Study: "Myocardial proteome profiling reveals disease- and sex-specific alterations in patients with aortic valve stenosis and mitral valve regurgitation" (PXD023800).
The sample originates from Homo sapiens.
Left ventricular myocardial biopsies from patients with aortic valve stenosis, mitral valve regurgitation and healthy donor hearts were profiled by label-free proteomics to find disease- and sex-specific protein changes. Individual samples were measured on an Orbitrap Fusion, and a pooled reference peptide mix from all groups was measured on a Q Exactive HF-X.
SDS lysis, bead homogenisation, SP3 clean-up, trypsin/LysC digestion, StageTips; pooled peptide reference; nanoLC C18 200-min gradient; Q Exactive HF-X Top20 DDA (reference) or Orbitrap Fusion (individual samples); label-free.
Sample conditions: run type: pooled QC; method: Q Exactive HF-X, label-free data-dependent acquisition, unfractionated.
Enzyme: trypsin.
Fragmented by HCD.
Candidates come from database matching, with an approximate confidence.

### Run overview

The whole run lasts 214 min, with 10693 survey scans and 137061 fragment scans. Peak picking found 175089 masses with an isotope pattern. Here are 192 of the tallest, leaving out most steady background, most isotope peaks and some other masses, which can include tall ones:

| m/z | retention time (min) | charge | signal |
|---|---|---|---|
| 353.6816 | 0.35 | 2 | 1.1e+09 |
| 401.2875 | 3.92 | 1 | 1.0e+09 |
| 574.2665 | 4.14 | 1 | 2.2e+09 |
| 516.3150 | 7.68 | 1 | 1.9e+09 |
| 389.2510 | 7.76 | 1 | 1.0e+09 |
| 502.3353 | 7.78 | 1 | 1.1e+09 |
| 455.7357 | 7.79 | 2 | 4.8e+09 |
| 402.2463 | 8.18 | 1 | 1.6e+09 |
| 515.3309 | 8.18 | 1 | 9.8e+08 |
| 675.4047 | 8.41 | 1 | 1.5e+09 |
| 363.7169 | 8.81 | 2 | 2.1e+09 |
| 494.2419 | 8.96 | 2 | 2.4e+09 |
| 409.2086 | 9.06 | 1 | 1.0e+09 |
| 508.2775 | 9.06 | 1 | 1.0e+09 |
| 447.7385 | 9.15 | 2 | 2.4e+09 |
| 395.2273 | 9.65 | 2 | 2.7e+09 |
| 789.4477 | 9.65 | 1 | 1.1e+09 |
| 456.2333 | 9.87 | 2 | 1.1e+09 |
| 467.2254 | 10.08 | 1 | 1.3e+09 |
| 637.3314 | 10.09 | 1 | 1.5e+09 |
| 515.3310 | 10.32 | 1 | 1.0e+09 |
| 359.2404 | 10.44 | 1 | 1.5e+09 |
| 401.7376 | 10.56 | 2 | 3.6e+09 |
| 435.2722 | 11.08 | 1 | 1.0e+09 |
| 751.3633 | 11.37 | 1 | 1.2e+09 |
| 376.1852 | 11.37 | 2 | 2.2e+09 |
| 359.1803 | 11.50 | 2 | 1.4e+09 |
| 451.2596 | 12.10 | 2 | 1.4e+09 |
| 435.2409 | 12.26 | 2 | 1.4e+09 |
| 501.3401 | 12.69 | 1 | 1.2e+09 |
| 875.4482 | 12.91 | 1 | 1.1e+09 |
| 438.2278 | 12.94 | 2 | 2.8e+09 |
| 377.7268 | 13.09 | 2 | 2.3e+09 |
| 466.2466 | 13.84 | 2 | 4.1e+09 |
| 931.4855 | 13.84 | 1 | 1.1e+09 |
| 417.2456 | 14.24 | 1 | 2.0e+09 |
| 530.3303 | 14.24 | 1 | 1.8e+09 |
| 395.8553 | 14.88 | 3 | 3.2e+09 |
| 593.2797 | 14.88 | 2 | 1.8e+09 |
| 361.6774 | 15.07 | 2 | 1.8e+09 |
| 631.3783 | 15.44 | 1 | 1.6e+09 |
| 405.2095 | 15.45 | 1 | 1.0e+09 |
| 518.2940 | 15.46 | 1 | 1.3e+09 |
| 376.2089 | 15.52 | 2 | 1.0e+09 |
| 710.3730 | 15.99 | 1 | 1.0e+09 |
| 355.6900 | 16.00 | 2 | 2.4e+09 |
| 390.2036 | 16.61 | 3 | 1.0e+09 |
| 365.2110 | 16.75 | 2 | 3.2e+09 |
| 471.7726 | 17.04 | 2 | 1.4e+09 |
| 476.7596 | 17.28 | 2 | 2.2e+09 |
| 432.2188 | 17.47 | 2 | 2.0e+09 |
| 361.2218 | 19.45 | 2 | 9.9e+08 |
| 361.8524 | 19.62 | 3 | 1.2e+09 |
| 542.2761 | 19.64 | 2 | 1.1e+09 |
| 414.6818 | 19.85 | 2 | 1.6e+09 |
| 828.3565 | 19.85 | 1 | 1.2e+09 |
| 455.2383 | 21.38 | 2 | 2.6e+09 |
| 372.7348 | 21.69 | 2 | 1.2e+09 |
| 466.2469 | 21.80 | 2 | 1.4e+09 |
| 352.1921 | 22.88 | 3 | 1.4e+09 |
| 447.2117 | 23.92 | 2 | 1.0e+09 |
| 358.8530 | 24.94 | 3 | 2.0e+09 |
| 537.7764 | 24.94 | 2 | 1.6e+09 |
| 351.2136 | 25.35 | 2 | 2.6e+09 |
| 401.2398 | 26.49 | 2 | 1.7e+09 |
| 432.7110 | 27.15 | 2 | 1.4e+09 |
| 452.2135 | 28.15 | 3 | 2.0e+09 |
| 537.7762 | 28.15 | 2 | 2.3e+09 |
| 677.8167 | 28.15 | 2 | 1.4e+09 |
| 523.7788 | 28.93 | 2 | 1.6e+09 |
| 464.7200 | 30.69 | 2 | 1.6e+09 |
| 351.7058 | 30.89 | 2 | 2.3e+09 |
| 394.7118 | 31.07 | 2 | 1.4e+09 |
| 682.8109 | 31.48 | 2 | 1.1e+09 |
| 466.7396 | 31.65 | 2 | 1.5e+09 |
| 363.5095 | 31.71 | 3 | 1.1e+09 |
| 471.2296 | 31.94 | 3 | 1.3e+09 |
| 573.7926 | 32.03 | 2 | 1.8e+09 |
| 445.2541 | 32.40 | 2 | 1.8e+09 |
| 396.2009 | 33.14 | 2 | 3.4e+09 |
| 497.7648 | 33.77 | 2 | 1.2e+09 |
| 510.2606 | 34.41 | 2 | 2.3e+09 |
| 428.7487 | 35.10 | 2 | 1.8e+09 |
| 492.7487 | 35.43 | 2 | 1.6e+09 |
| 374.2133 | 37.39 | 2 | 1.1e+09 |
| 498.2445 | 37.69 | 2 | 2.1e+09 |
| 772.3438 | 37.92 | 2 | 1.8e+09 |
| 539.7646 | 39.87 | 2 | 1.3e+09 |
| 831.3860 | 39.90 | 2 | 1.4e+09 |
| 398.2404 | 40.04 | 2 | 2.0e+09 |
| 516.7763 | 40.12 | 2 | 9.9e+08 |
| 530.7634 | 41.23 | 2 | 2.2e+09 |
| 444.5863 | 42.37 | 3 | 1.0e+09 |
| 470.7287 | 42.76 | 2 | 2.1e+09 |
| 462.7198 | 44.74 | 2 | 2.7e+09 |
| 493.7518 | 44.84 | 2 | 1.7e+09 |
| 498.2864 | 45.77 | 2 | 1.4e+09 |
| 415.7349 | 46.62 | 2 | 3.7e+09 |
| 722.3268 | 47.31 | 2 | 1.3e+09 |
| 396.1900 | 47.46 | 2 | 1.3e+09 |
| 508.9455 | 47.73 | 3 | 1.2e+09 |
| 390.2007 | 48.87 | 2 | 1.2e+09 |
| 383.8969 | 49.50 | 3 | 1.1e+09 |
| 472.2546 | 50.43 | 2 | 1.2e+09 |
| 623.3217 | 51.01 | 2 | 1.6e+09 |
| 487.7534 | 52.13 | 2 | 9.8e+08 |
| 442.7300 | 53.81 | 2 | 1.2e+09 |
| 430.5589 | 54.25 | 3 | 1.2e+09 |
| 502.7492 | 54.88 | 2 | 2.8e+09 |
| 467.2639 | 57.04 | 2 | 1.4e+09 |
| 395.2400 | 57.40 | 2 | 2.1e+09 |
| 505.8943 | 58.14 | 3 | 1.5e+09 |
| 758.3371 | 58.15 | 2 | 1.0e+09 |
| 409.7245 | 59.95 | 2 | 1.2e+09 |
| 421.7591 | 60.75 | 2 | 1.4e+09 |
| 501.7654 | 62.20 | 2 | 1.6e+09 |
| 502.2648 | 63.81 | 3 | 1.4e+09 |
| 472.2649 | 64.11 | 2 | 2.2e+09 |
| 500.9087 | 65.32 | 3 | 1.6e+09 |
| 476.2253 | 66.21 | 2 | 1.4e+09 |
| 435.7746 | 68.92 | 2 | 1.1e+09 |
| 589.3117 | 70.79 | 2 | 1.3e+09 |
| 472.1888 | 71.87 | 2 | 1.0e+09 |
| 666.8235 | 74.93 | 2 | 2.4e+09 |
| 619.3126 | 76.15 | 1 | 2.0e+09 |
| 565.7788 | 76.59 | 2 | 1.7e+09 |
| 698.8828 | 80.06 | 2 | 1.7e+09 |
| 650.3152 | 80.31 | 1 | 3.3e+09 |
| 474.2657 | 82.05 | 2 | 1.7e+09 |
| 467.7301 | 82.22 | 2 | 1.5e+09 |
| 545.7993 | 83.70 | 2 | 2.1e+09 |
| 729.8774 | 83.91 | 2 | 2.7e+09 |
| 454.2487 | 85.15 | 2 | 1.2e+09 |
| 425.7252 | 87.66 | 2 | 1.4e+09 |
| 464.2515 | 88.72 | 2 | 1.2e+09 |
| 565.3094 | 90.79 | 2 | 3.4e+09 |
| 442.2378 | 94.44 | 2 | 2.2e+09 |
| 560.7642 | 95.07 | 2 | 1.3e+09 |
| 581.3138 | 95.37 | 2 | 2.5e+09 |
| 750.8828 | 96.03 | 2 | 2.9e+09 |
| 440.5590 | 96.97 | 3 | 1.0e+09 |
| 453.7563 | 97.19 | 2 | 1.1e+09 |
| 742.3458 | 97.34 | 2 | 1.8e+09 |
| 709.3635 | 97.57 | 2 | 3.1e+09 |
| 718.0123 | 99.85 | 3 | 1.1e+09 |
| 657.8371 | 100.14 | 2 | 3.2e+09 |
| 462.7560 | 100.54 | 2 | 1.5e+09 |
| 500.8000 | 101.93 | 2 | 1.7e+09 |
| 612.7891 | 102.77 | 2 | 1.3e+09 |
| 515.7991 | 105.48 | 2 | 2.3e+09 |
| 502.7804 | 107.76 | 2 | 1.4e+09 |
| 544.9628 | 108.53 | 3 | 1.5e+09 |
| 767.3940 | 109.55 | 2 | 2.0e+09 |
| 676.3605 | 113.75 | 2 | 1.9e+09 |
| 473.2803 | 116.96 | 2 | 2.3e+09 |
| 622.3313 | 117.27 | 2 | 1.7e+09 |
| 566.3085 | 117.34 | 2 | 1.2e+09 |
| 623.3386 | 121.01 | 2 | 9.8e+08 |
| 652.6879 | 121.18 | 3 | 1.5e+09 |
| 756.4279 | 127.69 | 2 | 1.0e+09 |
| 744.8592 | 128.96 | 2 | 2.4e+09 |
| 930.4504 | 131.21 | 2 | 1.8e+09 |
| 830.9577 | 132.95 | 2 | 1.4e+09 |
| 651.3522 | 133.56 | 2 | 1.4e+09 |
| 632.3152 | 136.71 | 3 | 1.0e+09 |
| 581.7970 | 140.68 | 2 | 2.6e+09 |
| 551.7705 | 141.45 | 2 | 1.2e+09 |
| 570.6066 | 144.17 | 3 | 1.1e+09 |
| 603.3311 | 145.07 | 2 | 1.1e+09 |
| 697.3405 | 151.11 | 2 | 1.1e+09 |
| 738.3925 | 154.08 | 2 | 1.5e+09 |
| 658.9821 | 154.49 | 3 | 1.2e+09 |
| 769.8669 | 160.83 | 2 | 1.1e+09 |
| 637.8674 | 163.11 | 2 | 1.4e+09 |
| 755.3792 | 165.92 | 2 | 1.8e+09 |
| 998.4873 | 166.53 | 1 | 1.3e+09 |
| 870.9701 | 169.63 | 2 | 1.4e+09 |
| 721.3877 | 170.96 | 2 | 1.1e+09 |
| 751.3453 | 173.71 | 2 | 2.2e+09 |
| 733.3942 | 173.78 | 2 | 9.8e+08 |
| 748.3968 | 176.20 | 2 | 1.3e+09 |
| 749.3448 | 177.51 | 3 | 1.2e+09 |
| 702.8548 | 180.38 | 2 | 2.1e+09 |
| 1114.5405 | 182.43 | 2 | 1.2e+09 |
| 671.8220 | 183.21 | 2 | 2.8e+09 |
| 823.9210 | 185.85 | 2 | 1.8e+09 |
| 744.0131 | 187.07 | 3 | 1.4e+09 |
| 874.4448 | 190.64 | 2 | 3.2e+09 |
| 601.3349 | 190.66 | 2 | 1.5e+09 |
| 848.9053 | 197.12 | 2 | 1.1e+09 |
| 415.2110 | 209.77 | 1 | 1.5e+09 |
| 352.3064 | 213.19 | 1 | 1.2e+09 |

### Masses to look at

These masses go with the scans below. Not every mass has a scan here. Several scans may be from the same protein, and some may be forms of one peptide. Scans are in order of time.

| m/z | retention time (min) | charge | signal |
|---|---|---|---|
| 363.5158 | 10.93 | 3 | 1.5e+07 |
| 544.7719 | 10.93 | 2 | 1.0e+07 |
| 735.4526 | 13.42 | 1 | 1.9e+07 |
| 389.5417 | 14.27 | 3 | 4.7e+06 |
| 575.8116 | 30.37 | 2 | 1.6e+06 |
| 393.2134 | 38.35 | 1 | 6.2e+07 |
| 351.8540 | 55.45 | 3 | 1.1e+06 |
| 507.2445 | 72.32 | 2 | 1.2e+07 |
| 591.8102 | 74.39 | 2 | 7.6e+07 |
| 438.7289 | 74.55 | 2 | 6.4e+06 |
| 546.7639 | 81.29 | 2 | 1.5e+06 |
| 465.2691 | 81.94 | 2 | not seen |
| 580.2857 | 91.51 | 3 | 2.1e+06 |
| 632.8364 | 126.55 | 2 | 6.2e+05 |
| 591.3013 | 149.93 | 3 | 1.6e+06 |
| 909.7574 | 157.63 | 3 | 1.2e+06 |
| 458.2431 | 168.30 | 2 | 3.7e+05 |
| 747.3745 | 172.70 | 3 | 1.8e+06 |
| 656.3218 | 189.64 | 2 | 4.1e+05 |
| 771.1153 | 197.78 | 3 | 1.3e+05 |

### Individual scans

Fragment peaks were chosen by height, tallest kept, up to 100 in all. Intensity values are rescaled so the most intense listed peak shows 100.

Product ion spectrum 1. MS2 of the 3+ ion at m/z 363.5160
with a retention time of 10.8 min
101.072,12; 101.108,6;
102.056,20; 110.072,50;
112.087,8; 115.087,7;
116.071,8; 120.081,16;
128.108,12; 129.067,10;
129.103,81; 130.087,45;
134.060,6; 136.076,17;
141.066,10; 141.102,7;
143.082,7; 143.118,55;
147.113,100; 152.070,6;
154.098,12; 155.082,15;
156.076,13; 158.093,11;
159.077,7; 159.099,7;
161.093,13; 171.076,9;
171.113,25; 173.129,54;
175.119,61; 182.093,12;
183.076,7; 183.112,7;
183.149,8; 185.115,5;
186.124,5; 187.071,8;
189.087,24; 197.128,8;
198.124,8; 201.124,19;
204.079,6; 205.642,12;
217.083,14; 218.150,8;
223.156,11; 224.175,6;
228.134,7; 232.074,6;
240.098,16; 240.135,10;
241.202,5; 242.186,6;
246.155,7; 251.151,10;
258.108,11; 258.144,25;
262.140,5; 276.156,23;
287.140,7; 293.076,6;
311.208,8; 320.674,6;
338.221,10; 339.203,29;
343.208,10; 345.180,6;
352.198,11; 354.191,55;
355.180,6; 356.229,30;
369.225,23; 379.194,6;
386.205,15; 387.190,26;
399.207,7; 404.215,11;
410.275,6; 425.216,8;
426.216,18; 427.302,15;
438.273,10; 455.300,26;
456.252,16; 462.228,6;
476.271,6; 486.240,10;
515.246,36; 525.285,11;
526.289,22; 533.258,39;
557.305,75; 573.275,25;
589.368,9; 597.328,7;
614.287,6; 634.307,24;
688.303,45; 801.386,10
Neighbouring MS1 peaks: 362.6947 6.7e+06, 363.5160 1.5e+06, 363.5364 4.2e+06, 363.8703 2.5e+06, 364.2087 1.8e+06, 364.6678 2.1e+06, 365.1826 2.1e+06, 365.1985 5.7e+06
What it could be:
- VTSLDSSSHR [0.99]
Source protein: Ryanodine receptor 2 (RYR2, Q92736)
Matched peaks: 175.119 y1 +R, 399.207 y3 +SH, 486.240 y4 +S, 573.275 y5 +S, 287.140 y5^2+, 688.303 y6 +D, 801.386 y7 +L, 201.124 b2 +VT, 158.093 y1-NH3, 183.112 b2-H2O, 173.129 a2, 110.072 immonium H, 112.087 immonium R-NH3

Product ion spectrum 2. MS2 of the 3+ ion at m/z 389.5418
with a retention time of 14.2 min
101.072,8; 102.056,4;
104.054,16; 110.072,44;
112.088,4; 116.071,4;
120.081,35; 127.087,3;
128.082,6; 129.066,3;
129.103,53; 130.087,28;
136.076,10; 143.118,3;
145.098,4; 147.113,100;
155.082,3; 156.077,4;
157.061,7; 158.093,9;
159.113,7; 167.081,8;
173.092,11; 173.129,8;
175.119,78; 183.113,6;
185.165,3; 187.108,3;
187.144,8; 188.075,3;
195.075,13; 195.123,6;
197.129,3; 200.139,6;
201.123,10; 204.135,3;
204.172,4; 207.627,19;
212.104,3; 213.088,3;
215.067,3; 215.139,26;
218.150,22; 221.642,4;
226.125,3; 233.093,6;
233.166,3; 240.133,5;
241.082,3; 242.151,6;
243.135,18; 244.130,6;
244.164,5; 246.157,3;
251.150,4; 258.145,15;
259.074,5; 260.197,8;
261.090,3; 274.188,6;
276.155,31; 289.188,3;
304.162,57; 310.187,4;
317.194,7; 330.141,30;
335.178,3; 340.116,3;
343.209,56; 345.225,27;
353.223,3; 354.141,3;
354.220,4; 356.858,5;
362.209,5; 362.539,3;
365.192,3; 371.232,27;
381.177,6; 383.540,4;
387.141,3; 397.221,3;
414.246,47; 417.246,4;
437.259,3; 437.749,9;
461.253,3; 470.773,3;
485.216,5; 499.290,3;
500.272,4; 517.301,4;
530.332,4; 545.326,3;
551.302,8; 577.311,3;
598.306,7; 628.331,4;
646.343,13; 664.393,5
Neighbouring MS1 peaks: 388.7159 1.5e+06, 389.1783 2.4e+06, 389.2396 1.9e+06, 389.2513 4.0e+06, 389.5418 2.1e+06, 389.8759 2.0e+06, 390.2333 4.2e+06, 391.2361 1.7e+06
What it could be:
- QM(ox)QVLHPAAR [0.99]
Source protein: T-complex protein 1 subunit delta (CCT4, P50991)
Matched peaks: 175.119 y1 +R, 246.157 y2 +A, 317.194 y3 +A, 414.246 y4 +P, 207.627 y4^2+, 551.302 y5 +H, 276.155 y5^2+, 664.393 y6 +L, 158.093 y1-NH3, 397.221 y4-NH3, 437.749 y8-NH3^2+, 212.104 b2-CH4SO, 259.074 b2-NH3, 485.216 b4-H2O, 598.306 b5-H2O, 101.072 a1, 383.540 prec-H2O^3+, 240.133 internal PAA, 104.054 immonium M, 110.072 immonium H, 112.088 immonium R-NH3

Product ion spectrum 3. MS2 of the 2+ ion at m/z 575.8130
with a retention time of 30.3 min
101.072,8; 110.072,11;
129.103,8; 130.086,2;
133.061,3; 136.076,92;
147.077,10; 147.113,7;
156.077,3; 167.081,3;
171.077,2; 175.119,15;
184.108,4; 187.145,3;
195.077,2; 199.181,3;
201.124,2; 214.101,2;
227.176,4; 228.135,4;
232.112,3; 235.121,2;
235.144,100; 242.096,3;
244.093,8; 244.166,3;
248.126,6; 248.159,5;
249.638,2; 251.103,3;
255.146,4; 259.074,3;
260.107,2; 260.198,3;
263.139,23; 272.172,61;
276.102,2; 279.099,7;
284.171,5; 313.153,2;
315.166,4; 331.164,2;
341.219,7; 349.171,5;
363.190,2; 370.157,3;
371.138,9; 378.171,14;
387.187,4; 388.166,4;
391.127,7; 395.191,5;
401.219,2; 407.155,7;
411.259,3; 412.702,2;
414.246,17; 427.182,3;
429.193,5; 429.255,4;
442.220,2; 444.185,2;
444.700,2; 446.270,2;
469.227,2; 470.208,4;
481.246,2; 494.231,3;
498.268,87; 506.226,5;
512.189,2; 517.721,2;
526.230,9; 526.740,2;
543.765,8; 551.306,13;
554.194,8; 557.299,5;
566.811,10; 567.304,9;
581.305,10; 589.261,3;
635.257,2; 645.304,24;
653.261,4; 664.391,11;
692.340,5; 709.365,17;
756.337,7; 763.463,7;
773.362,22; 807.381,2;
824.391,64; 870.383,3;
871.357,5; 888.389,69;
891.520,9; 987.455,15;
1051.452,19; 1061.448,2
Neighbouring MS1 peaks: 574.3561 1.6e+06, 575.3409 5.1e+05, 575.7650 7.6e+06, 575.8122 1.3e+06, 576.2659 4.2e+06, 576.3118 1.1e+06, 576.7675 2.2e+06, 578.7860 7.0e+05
Compared with scan 2, this peptide measures about 15.99 Da lighter. Recurring here: scan 2's y1, y4, y5 and y6.
What it could be:
- QMQVLHPAAR [0.90]
Source protein: T-complex protein 1 subunit delta (CCT4, P50991)
Matched peaks: 175.119 y1 +R, 414.246 y4 +PAA, 551.306 y5 +H, 664.391 y6 +L, 763.463 y7 +V, 891.520 y8 +Q, 260.107 b2 +QM, 388.166 b3 +Q, 242.096 b2-H2O, 370.157 b3-H2O, 371.138 b3-NH3, 469.227 b4-H2O, 470.208 b4-NH3, 101.072 a1, 232.112 a2, 566.811 prec-H2O^2+, 567.304 prec-NH3^2+, 110.072 immonium H

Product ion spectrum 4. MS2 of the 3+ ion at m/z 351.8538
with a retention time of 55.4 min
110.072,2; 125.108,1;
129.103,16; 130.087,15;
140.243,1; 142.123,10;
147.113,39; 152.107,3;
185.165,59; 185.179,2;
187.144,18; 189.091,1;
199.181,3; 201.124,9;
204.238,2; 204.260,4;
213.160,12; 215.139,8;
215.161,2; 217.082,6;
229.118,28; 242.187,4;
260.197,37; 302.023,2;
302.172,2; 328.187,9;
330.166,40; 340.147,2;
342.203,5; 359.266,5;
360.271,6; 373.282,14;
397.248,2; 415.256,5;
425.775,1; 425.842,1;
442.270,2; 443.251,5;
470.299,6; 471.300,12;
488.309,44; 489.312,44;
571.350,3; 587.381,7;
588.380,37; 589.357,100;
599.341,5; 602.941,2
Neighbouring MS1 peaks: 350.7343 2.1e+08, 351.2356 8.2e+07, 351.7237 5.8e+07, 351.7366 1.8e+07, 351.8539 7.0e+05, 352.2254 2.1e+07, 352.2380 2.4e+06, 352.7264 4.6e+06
What it could be: unknown

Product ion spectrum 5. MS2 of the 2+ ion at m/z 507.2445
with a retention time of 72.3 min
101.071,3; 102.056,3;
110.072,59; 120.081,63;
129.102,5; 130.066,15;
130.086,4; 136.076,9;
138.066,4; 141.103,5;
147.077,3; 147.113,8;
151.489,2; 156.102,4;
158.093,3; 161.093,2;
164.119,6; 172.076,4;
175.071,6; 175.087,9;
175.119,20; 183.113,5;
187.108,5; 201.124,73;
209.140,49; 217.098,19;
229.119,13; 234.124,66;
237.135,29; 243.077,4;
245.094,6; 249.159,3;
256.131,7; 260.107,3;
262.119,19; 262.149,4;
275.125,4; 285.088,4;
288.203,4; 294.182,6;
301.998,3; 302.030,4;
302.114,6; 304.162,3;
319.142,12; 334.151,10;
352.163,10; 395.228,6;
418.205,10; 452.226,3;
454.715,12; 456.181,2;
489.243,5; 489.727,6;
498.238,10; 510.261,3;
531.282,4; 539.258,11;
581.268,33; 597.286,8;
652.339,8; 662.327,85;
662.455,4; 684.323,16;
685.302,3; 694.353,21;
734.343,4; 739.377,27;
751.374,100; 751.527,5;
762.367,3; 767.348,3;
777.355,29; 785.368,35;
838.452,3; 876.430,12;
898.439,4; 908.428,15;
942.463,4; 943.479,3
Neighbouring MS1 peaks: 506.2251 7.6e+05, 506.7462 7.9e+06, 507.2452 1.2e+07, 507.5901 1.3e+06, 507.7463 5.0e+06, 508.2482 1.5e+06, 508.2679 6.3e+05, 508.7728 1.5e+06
What it could be:
- DLTSSDTFK [0.99]
Source protein: Ryanodine receptor 2 (RYR2, Q92736) (or a close relative)
Matched peaks: 147.113 y1 +K, 294.182 y2 +F, 395.228 y3 +T, 510.261 y4 +D, 597.286 y5 +S, 684.323 y6 +S, 785.368 y7 +T, 898.439 y8 +L, 229.119 b2 +DL, 129.102 y1-H2O, 130.086 y1-NH3, 334.151 y6-NH3^2+, 767.348 y7-H2O, 201.124 a2, 498.238 prec-H2O^2+, 120.081 immonium F
Apparently also in the isolation window: NFGLYNER (2+, m/z 506.75): 175.119 y1, 262.119 b2, 304.162 y2, 319.142 b3, 418.205 y3, 581.268 y4, 694.353 y5, 751.374 y6

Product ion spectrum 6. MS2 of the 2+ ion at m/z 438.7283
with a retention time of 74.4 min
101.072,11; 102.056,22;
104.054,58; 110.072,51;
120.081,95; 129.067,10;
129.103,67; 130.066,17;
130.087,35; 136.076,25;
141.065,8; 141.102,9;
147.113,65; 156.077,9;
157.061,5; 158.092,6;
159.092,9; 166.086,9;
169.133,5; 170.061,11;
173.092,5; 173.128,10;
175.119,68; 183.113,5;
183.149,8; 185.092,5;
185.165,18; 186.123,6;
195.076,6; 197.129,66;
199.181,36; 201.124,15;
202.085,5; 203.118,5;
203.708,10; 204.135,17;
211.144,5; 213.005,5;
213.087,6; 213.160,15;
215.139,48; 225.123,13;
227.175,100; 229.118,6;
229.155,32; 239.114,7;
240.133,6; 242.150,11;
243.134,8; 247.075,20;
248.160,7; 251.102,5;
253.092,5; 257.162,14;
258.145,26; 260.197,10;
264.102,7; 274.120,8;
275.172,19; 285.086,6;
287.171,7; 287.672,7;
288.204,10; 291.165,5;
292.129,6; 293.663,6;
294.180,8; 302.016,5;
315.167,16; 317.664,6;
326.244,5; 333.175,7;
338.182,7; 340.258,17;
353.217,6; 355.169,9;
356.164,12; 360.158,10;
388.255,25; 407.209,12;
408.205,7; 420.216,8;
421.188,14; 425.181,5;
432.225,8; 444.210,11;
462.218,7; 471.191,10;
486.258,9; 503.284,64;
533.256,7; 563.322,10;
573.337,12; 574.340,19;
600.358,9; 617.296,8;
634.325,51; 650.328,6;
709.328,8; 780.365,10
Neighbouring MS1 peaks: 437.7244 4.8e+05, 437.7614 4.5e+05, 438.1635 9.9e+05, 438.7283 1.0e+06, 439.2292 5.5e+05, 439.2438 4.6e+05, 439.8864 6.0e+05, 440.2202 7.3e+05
What it could be:
- ELMDLQK [0.98]
Source protein: Ryanodine receptor 2 (RYR2, Q92736)
Matched peaks: 147.113 y1 +K, 275.172 y2 +Q, 388.255 y3 +L, 503.284 y4 +D, 634.325 y5 +M, 317.664 y5^2+, 243.134 b2 +EL, 129.103 y1-H2O, 130.087 y1-NH3, 257.162 y2-H2O, 258.145 y2-NH3, 486.258 y4-NH3, 617.296 y5-NH3, 225.123 b2-H2O, 356.164 b3-H2O, 471.191 b4-H2O, 102.056 a1, 215.139 a2, 360.158 internal LMD, 101.072 immonium Q, 104.054 immonium M

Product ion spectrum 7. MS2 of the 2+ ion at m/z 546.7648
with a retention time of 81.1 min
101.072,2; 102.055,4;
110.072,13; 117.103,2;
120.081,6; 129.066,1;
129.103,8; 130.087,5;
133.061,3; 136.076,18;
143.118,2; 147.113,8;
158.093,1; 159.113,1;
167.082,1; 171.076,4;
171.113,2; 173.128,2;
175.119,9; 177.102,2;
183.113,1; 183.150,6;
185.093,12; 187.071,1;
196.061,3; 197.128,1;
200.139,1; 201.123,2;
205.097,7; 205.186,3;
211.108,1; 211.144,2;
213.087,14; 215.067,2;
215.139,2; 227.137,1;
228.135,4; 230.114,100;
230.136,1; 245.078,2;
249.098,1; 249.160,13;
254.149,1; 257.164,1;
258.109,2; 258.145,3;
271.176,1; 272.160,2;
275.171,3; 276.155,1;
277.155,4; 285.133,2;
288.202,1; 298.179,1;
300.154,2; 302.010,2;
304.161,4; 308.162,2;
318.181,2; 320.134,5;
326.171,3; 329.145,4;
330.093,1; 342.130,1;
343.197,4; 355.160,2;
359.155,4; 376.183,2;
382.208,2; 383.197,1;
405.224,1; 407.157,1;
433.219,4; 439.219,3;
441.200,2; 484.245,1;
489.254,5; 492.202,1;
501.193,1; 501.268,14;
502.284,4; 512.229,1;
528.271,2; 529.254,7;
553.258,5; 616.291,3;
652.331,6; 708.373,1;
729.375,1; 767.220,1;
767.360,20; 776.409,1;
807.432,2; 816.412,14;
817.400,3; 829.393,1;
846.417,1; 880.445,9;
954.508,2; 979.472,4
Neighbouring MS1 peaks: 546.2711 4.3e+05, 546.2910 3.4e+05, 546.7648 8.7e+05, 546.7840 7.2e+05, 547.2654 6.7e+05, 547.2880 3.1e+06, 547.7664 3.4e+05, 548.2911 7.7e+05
What it could be:
- DPIDVNYEK [0.99]
Source protein: Poly [ADP-ribose] polymerase 1 (PARP1, P09874)
Matched peaks: 147.113 y1 +K, 276.155 y2 +E, 439.219 y3 +Y, 553.258 y4 +N, 652.331 y5 +V, 767.360 y6 +D, 880.445 y7 +I, 489.254 y8^2+ +P, 213.087 b2 +DP, 326.171 b3 +I, 441.200 b4 +D, 129.103 y1-H2O, 130.087 y1-NH3, 258.145 y2-H2O, 308.162 b3-H2O, 185.093 a2, 298.179 a3, 329.145 internal DVN, 407.157 internal NYE, 102.055 immonium E, 136.076 immonium Y

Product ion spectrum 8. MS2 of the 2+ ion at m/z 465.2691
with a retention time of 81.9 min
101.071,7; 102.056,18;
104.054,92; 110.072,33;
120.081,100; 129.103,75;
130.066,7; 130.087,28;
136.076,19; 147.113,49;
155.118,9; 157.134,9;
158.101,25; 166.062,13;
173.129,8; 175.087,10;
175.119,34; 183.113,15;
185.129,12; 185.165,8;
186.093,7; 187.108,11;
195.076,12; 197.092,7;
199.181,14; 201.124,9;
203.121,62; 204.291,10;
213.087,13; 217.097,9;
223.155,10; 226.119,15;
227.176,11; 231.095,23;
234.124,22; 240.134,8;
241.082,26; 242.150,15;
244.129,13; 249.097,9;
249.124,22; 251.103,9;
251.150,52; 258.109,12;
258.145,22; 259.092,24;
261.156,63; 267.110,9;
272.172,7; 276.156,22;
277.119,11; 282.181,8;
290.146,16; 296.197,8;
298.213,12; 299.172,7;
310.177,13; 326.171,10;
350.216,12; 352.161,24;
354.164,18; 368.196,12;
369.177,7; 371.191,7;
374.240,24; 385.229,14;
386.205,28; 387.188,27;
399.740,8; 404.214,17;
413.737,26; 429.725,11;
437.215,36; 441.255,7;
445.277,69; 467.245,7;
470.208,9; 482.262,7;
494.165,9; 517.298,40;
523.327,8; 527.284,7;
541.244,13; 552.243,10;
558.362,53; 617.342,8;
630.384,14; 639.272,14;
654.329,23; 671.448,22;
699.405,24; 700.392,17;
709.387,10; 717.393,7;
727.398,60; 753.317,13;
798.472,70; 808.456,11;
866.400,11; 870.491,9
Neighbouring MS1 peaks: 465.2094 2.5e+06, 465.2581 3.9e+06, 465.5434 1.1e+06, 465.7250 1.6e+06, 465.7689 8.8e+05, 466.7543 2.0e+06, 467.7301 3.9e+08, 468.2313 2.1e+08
What it could be:
- EEILAINK [0.99]
Source protein: Cocaine esterase (CES2, O00748)
Matched peaks: 147.113 y1 +K, 261.156 y2 +N, 374.240 y3 +I, 445.277 y4 +A, 558.362 y5 +L, 671.448 y6 +I, 259.092 b2 +EE, 129.103 y1-H2O, 130.087 y1-NH3, 244.129 y2-NH3, 241.082 b2-H2O, 354.164 b3-H2O, 102.056 a1, 231.095 a2, 298.213 internal ILA, 299.172 internal AIN

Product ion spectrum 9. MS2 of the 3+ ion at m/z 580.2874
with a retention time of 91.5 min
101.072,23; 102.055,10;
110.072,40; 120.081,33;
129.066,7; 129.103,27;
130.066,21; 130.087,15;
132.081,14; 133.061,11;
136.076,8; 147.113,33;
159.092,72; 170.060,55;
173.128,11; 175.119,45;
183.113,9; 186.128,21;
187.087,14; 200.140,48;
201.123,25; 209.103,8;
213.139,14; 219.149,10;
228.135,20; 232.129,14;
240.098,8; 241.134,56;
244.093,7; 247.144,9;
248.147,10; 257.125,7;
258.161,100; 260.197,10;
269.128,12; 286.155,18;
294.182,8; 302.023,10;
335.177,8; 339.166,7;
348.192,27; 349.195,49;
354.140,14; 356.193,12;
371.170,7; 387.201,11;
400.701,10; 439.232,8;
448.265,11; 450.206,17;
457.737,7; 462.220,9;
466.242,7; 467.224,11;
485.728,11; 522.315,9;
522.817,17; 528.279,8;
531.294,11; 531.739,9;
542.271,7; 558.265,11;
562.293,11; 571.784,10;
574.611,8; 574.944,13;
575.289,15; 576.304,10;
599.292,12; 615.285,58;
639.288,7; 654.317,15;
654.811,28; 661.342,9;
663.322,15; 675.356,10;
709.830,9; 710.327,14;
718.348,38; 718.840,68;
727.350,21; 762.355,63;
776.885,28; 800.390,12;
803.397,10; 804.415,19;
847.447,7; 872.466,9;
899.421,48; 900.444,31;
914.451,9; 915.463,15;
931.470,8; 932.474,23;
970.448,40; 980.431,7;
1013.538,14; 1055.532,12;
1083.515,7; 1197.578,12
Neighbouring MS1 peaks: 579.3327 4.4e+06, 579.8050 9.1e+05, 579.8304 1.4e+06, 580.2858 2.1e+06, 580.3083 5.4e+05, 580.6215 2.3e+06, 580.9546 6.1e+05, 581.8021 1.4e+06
What it could be:
- WVQQNIAHFGGNPDR [0.99]
Source protein: Cocaine esterase (CES2, O00748)
Matched peaks: 175.119 y1 +R, 387.201 y3 +PD, 558.265 y5 +GN, 615.285 y6 +G, 762.355 y7 +F, 899.421 y8 +H, 450.206 y8^2+, 970.448 y9 +A, 485.728 y9^2+, 1197.578 y11 +NI, 599.292 y11^2+, 663.322 y12^2+ +Q, 727.350 y13^2+ +Q, 776.885 y14^2+ +V, 286.155 b2 +WV, 542.271 b4 +QQ, 654.317 y12-H2O^2+, 654.811 y12-NH3^2+, 718.348 y13-H2O^2+, 718.840 y13-NH3^2+, 639.288 b5-NH3, 258.161 a2, 574.611 prec-NH3^3+, 200.140 internal VQ-CO, 209.103 internal AH, 228.135 internal VQ, 257.125 internal QQ, 356.193 internal VQQ, 371.170 internal QQN, 101.072 immonium Q, 110.072 immonium H, 120.081 immonium F, 159.092 immonium W, 574.944 prec-NH3^3+ iso1

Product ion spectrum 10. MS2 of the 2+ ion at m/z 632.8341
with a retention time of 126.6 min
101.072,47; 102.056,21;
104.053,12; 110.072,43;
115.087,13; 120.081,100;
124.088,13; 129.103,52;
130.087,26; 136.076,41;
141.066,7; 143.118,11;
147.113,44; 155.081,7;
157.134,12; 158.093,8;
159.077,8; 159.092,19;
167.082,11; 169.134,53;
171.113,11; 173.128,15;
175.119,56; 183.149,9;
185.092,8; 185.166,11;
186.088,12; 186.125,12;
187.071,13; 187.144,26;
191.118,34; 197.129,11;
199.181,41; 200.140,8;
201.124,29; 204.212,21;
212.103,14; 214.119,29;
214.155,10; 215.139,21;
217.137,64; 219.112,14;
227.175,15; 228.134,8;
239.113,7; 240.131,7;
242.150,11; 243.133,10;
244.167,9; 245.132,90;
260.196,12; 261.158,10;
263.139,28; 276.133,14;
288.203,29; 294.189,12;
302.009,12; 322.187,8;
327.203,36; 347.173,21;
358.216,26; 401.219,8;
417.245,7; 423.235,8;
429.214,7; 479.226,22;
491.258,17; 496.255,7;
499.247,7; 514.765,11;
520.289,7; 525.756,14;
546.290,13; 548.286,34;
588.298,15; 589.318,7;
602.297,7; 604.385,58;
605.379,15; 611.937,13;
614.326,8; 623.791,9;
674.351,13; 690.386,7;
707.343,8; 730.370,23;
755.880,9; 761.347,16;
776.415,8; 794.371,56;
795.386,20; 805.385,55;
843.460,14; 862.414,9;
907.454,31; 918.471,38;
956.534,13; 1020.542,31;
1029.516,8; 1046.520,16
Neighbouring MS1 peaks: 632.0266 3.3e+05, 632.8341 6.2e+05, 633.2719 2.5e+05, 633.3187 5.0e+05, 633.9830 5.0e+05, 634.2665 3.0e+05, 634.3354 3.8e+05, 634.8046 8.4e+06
What it could be:
- LMLISM(ox)ANDLK [0.99]
Source protein: Dehydrogenase/reductase SDR family member 7 (DHRS7, Q9Y394)
Matched peaks: 147.113 y1 +K, 260.196 y2 +L, 707.343 y6, 794.371 y7 +S, 907.454 y8 +I, 1020.542 y9 +L, 245.132 b2 +LM, 358.216 b3 +L, 129.103 y1-H2O, 130.087 y1-NH3, 730.370 y7-CH4SO, 843.460 y8-CH4SO, 956.534 y9-CH4SO, 217.137 a2, 104.053 immonium M

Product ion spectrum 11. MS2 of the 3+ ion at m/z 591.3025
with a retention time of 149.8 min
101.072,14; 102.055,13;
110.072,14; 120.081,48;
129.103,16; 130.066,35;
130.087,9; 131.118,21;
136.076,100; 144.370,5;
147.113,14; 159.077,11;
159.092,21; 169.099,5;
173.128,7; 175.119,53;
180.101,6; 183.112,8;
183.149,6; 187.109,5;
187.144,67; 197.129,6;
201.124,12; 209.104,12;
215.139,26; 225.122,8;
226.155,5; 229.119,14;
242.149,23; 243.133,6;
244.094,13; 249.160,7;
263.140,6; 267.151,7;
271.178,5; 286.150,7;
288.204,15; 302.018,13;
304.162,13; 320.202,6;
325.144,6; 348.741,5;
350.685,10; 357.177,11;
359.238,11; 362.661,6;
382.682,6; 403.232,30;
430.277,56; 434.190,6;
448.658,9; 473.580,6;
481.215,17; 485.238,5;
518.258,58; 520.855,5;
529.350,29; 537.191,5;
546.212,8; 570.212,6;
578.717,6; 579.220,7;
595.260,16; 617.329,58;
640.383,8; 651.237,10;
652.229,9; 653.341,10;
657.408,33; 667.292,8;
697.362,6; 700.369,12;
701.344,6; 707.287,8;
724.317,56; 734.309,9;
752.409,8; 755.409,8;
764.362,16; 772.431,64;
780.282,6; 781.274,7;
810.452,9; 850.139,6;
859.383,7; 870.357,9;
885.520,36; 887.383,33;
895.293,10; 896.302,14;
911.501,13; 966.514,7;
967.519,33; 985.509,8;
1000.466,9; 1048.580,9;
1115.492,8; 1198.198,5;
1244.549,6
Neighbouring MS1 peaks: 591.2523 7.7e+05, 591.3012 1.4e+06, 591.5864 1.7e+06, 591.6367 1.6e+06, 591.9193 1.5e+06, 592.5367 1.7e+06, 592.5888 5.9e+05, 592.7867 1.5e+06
What it could be:
- HATGNWGYLDQVAALR [0.99]
Source protein: Cocaine esterase (CES2, O00748)
Matched peaks: 175.119 y1 +R, 288.204 y2 +L, 359.238 y3 +A, 430.277 y4 +A, 529.350 y5 +V, 657.408 y6 +Q, 772.431 y7 +D, 885.520 y8 +L, 1048.580 y9 +Y, 209.104 b2 +HA, 481.215 b5 +TGN, 667.292 b6 +W, 724.317 b7 +G, 362.661 b7^2+, 887.383 b8 +Y, 1000.466 b9 +L, 1115.492 b10 +D, 271.178 y2-NH3, 640.383 y6-NH3, 755.409 y7-NH3, 325.144 b6-H2O^2+, 707.287 b7-NH3, 870.357 b8-NH3, 859.383 a8, 159.077 internal TG, 201.124 internal LD-CO, 229.119 internal LD, 242.149 internal VAA, 244.094 internal DQ, 357.177 internal LDQ, 101.072 immonium Q, 110.072 immonium H, 136.076 immonium Y, 159.092 immonium W

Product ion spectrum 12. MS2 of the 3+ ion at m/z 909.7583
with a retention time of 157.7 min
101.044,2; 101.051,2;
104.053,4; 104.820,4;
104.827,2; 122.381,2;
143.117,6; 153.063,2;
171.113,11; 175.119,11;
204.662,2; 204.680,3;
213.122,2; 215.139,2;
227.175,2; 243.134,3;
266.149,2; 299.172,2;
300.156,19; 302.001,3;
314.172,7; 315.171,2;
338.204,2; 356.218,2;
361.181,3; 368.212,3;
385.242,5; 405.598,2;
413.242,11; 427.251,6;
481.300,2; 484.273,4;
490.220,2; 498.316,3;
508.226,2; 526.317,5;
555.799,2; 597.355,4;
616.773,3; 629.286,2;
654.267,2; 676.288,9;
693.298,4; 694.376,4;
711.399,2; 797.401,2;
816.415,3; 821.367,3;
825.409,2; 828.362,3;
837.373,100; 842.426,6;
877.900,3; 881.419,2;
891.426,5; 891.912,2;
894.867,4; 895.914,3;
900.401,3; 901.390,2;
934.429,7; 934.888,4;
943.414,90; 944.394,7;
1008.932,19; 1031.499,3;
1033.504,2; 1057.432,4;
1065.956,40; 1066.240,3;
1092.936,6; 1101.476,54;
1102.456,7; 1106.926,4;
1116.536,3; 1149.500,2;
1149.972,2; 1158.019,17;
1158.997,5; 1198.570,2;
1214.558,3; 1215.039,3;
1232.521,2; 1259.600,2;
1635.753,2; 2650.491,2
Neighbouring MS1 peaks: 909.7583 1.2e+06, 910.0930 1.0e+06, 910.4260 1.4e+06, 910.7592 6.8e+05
What it could be:
- VAELLANMPDPTQDEVRGDGEEGER [0.99]
Source protein: Ryanodine receptor 2 (RYR2, Q92736)
Matched peaks: 175.119 y1 +R, 361.181 y3 +GE, 490.220 y4 +E, 676.288 y6 +GE, 616.773 y11^2+, 837.373 y15^2+, 894.867 y16^2+ +D, 943.414 y17^2+ +P, 1008.932 y18^2+ +M, 1065.956 y19^2+ +N, 1101.476 y20^2+ +A, 1158.019 y21^2+ +L, 1214.558 y22^2+ +L, 171.113 b2 +VA, 300.156 b3 +E, 413.242 b4 +L, 526.317 b5 +L, 597.355 b6 +A, 711.399 b7 +N, 828.362 y15-H2O^2+, 934.888 y17-NH3^2+, 1057.432 y19-NH3^2+, 1149.500 y21-NH3^2+, 694.376 b7-NH3, 825.409 b8-NH3, 143.117 a2, 385.242 a4, 215.139 internal EL-CO, 227.175 internal LL, 243.134 internal EL, 299.172 internal LAN, 314.172 internal AEL, 356.218 internal ELL, 104.053 immonium M

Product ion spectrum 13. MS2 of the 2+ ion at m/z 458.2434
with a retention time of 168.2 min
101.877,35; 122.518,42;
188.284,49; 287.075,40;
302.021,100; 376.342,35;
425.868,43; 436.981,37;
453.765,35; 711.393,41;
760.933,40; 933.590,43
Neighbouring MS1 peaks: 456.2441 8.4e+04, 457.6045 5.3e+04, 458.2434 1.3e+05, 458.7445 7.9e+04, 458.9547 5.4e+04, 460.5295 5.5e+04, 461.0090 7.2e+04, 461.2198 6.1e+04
What it could be:
- FGHGDKVR [0.60]
- other [0.40]
Source protein: Complement C2 (C2, P06681), if the peptide is right
Matched peaks: 711.393 y6

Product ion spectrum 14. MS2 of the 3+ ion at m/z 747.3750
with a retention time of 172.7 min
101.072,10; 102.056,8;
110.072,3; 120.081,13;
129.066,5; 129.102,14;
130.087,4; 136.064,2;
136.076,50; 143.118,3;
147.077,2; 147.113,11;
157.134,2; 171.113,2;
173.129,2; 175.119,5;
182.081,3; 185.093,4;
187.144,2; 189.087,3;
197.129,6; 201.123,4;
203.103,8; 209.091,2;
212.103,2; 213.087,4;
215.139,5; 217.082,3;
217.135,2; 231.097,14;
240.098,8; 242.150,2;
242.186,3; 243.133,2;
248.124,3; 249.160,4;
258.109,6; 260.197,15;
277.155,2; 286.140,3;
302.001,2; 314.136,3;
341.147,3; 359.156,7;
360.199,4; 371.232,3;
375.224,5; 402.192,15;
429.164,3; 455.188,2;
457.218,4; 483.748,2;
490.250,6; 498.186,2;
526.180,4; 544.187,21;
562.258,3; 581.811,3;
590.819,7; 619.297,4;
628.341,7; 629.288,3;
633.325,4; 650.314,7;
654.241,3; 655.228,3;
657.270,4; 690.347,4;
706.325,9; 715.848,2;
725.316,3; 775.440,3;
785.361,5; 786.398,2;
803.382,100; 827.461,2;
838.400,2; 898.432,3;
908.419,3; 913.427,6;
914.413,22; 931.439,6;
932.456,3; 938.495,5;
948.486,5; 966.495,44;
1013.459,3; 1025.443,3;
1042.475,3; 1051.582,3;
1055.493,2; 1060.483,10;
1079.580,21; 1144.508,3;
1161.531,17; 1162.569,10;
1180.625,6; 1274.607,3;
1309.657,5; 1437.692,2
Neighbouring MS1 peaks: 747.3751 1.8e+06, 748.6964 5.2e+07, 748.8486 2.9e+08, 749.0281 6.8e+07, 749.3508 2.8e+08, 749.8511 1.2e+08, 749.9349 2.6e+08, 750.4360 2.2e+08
What it could be:
- KLEFDGLYITEQPSEDDIK [0.99]
Source protein: Ryanodine receptor 2 (RYR2, Q92736) (or a close relative)
Matched peaks: 147.113 y1 +K, 260.197 y2 +I, 375.224 y3 +D, 490.250 y4 +D, 619.297 y5 +E, 706.325 y6 +S, 803.382 y7 +P, 402.192 y7^2+, 931.439 y8 +Q, 1060.483 y9 +E, 1161.531 y10 +T, 1274.607 y11 +I, 1437.692 y12 +Y, 242.186 b2 +KL, 371.232 b3 +E, 633.325 b5 +FD, 690.347 b6 +G, 966.495 b8 +LY, 483.748 b8^2+, 1079.580 b9 +I, 1180.625 b10 +T, 590.819 b10^2+, 1309.657 b11 +E, 129.102 y1-H2O, 130.087 y1-NH3, 785.361 y7-H2O, 913.427 y8-H2O, 914.413 y8-NH3, 457.218 y8-H2O^2+, 1042.475 y9-H2O, 1144.508 y10-NH3, 629.288 y11-NH3^2+, 786.398 b7-NH3, 948.486 b8-H2O, 581.811 b10-H2O^2+, 938.495 a8, 1051.582 a9, 143.118 internal GL-CO, 171.113 internal GL, 185.093 internal PS, 187.144 internal IT-CO, 197.129 internal IT-H2O, 203.103 internal TE-CO, 213.087 internal TE-H2O, 215.139 internal IT, 231.097 internal TE, 240.098 internal EQ-H2O, 243.133 internal LE, 249.160 internal LY-CO, 258.109 internal EQ, 277.155 internal LY, 286.140 internal DGL, 341.147 internal TEQ-H2O, 359.156 internal TEQ, 429.164 internal PSED, 544.187 internal PSEDD, 657.270 internal PSEDDI, 101.072 immonium Q, 102.056 immonium E, 120.081 immonium F, 136.076 immonium Y
Apparently also in the isolation window: DTPENNPDTPFDFTPENYK (3+, m/z 747.66): 217.082 b2, 314.136 b3, 650.314 y5, 898.432 y7, 1013.459 y8

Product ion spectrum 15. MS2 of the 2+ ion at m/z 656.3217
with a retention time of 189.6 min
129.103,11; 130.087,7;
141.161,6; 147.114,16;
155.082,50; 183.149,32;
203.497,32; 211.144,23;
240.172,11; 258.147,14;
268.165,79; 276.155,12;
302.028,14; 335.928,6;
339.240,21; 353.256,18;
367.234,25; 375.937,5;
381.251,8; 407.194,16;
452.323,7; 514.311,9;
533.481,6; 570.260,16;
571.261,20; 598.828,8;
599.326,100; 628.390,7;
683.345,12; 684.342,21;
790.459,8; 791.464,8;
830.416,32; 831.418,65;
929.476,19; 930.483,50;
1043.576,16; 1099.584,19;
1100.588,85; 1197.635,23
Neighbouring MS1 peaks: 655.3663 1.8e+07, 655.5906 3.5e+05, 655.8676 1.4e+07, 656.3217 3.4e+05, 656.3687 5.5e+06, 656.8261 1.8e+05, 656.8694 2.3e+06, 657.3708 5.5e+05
What it could be: not identified

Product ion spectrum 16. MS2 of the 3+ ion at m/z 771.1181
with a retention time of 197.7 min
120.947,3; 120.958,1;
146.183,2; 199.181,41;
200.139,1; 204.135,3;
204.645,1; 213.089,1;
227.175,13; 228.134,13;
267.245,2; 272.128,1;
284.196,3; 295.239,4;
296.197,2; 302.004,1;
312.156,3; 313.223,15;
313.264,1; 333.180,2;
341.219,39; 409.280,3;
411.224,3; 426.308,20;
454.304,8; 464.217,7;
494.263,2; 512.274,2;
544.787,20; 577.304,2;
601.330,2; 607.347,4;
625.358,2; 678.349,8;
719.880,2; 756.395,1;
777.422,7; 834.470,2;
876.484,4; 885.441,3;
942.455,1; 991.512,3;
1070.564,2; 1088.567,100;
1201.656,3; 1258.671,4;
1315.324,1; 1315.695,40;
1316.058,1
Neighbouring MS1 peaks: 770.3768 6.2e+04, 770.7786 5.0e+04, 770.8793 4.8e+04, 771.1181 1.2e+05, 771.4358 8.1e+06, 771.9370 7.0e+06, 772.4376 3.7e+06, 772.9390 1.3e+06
What it could be: unidentified
Part of the spectrum fits: LIGGLPDVVTIMEGK (2+, m/z 771.44): 204.135 y2, 227.175 b2, 284.196 b3, 341.219 b4, 454.304 b5, 464.217 y4, 577.304 y5, 678.349 y6, 777.422 y7, 876.484 y8, 991.512 y9, 1088.567 y10, 1201.656 y11, 1258.671 y12, 1315.695 y13

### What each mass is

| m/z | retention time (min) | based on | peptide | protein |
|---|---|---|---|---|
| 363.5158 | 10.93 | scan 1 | VTSLDSSSHR | RYR2 |
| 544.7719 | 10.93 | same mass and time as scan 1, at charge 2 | VTSLDSSSHR | RYR2 |
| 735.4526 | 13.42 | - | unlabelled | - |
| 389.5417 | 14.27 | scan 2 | QM(ox)QVLHPAAR | CCT4 |
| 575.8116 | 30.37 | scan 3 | QMQVLHPAAR | CCT4 |
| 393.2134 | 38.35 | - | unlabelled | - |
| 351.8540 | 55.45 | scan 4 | unlabelled | - |
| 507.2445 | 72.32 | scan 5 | DLTSSDTFK | RYR2 (or a close relative) |
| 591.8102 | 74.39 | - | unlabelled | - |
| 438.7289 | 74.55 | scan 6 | ELMDLQK | RYR2 |
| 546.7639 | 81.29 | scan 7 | DPIDVNYEK | PARP1 |
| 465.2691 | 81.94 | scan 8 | EEILAINK | CES2 |
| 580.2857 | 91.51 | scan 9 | WVQQNIAHFGGNPDR | CES2 |
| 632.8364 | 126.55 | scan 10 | LMLISM(ox)ANDLK | DHRS7 |
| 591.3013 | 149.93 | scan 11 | HATGNWGYLDQVAALR | CES2 |
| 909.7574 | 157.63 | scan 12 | VAELLANMPDPTQDEVRGDGEEGER | RYR2 |
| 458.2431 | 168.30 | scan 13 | FGHGDKVR (uncertain) | C2, if the peptide is right |
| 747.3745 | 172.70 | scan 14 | KLEFDGLYITEQPSEDDIK | RYR2 (or a close relative) |
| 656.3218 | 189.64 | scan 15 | unlabelled | - |
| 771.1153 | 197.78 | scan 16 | unlabelled | - |

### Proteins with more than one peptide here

- Scans 1, 5, 6, 12 and 14: 5 peptides of Ryanodine receptor 2 (RYR2, Q92736). These scans cover residues 3970-3976, 4025-4033, 4327-4351, 4544-4553 and 4609-4627 of its 4967 residues. 2 of the peptides could also come from a close relative.
- Scans 8, 9 and 11: 3 peptides of Cocaine esterase (CES2, O00748). These scans cover residues 191-221 and 298-305 of its 559 residues.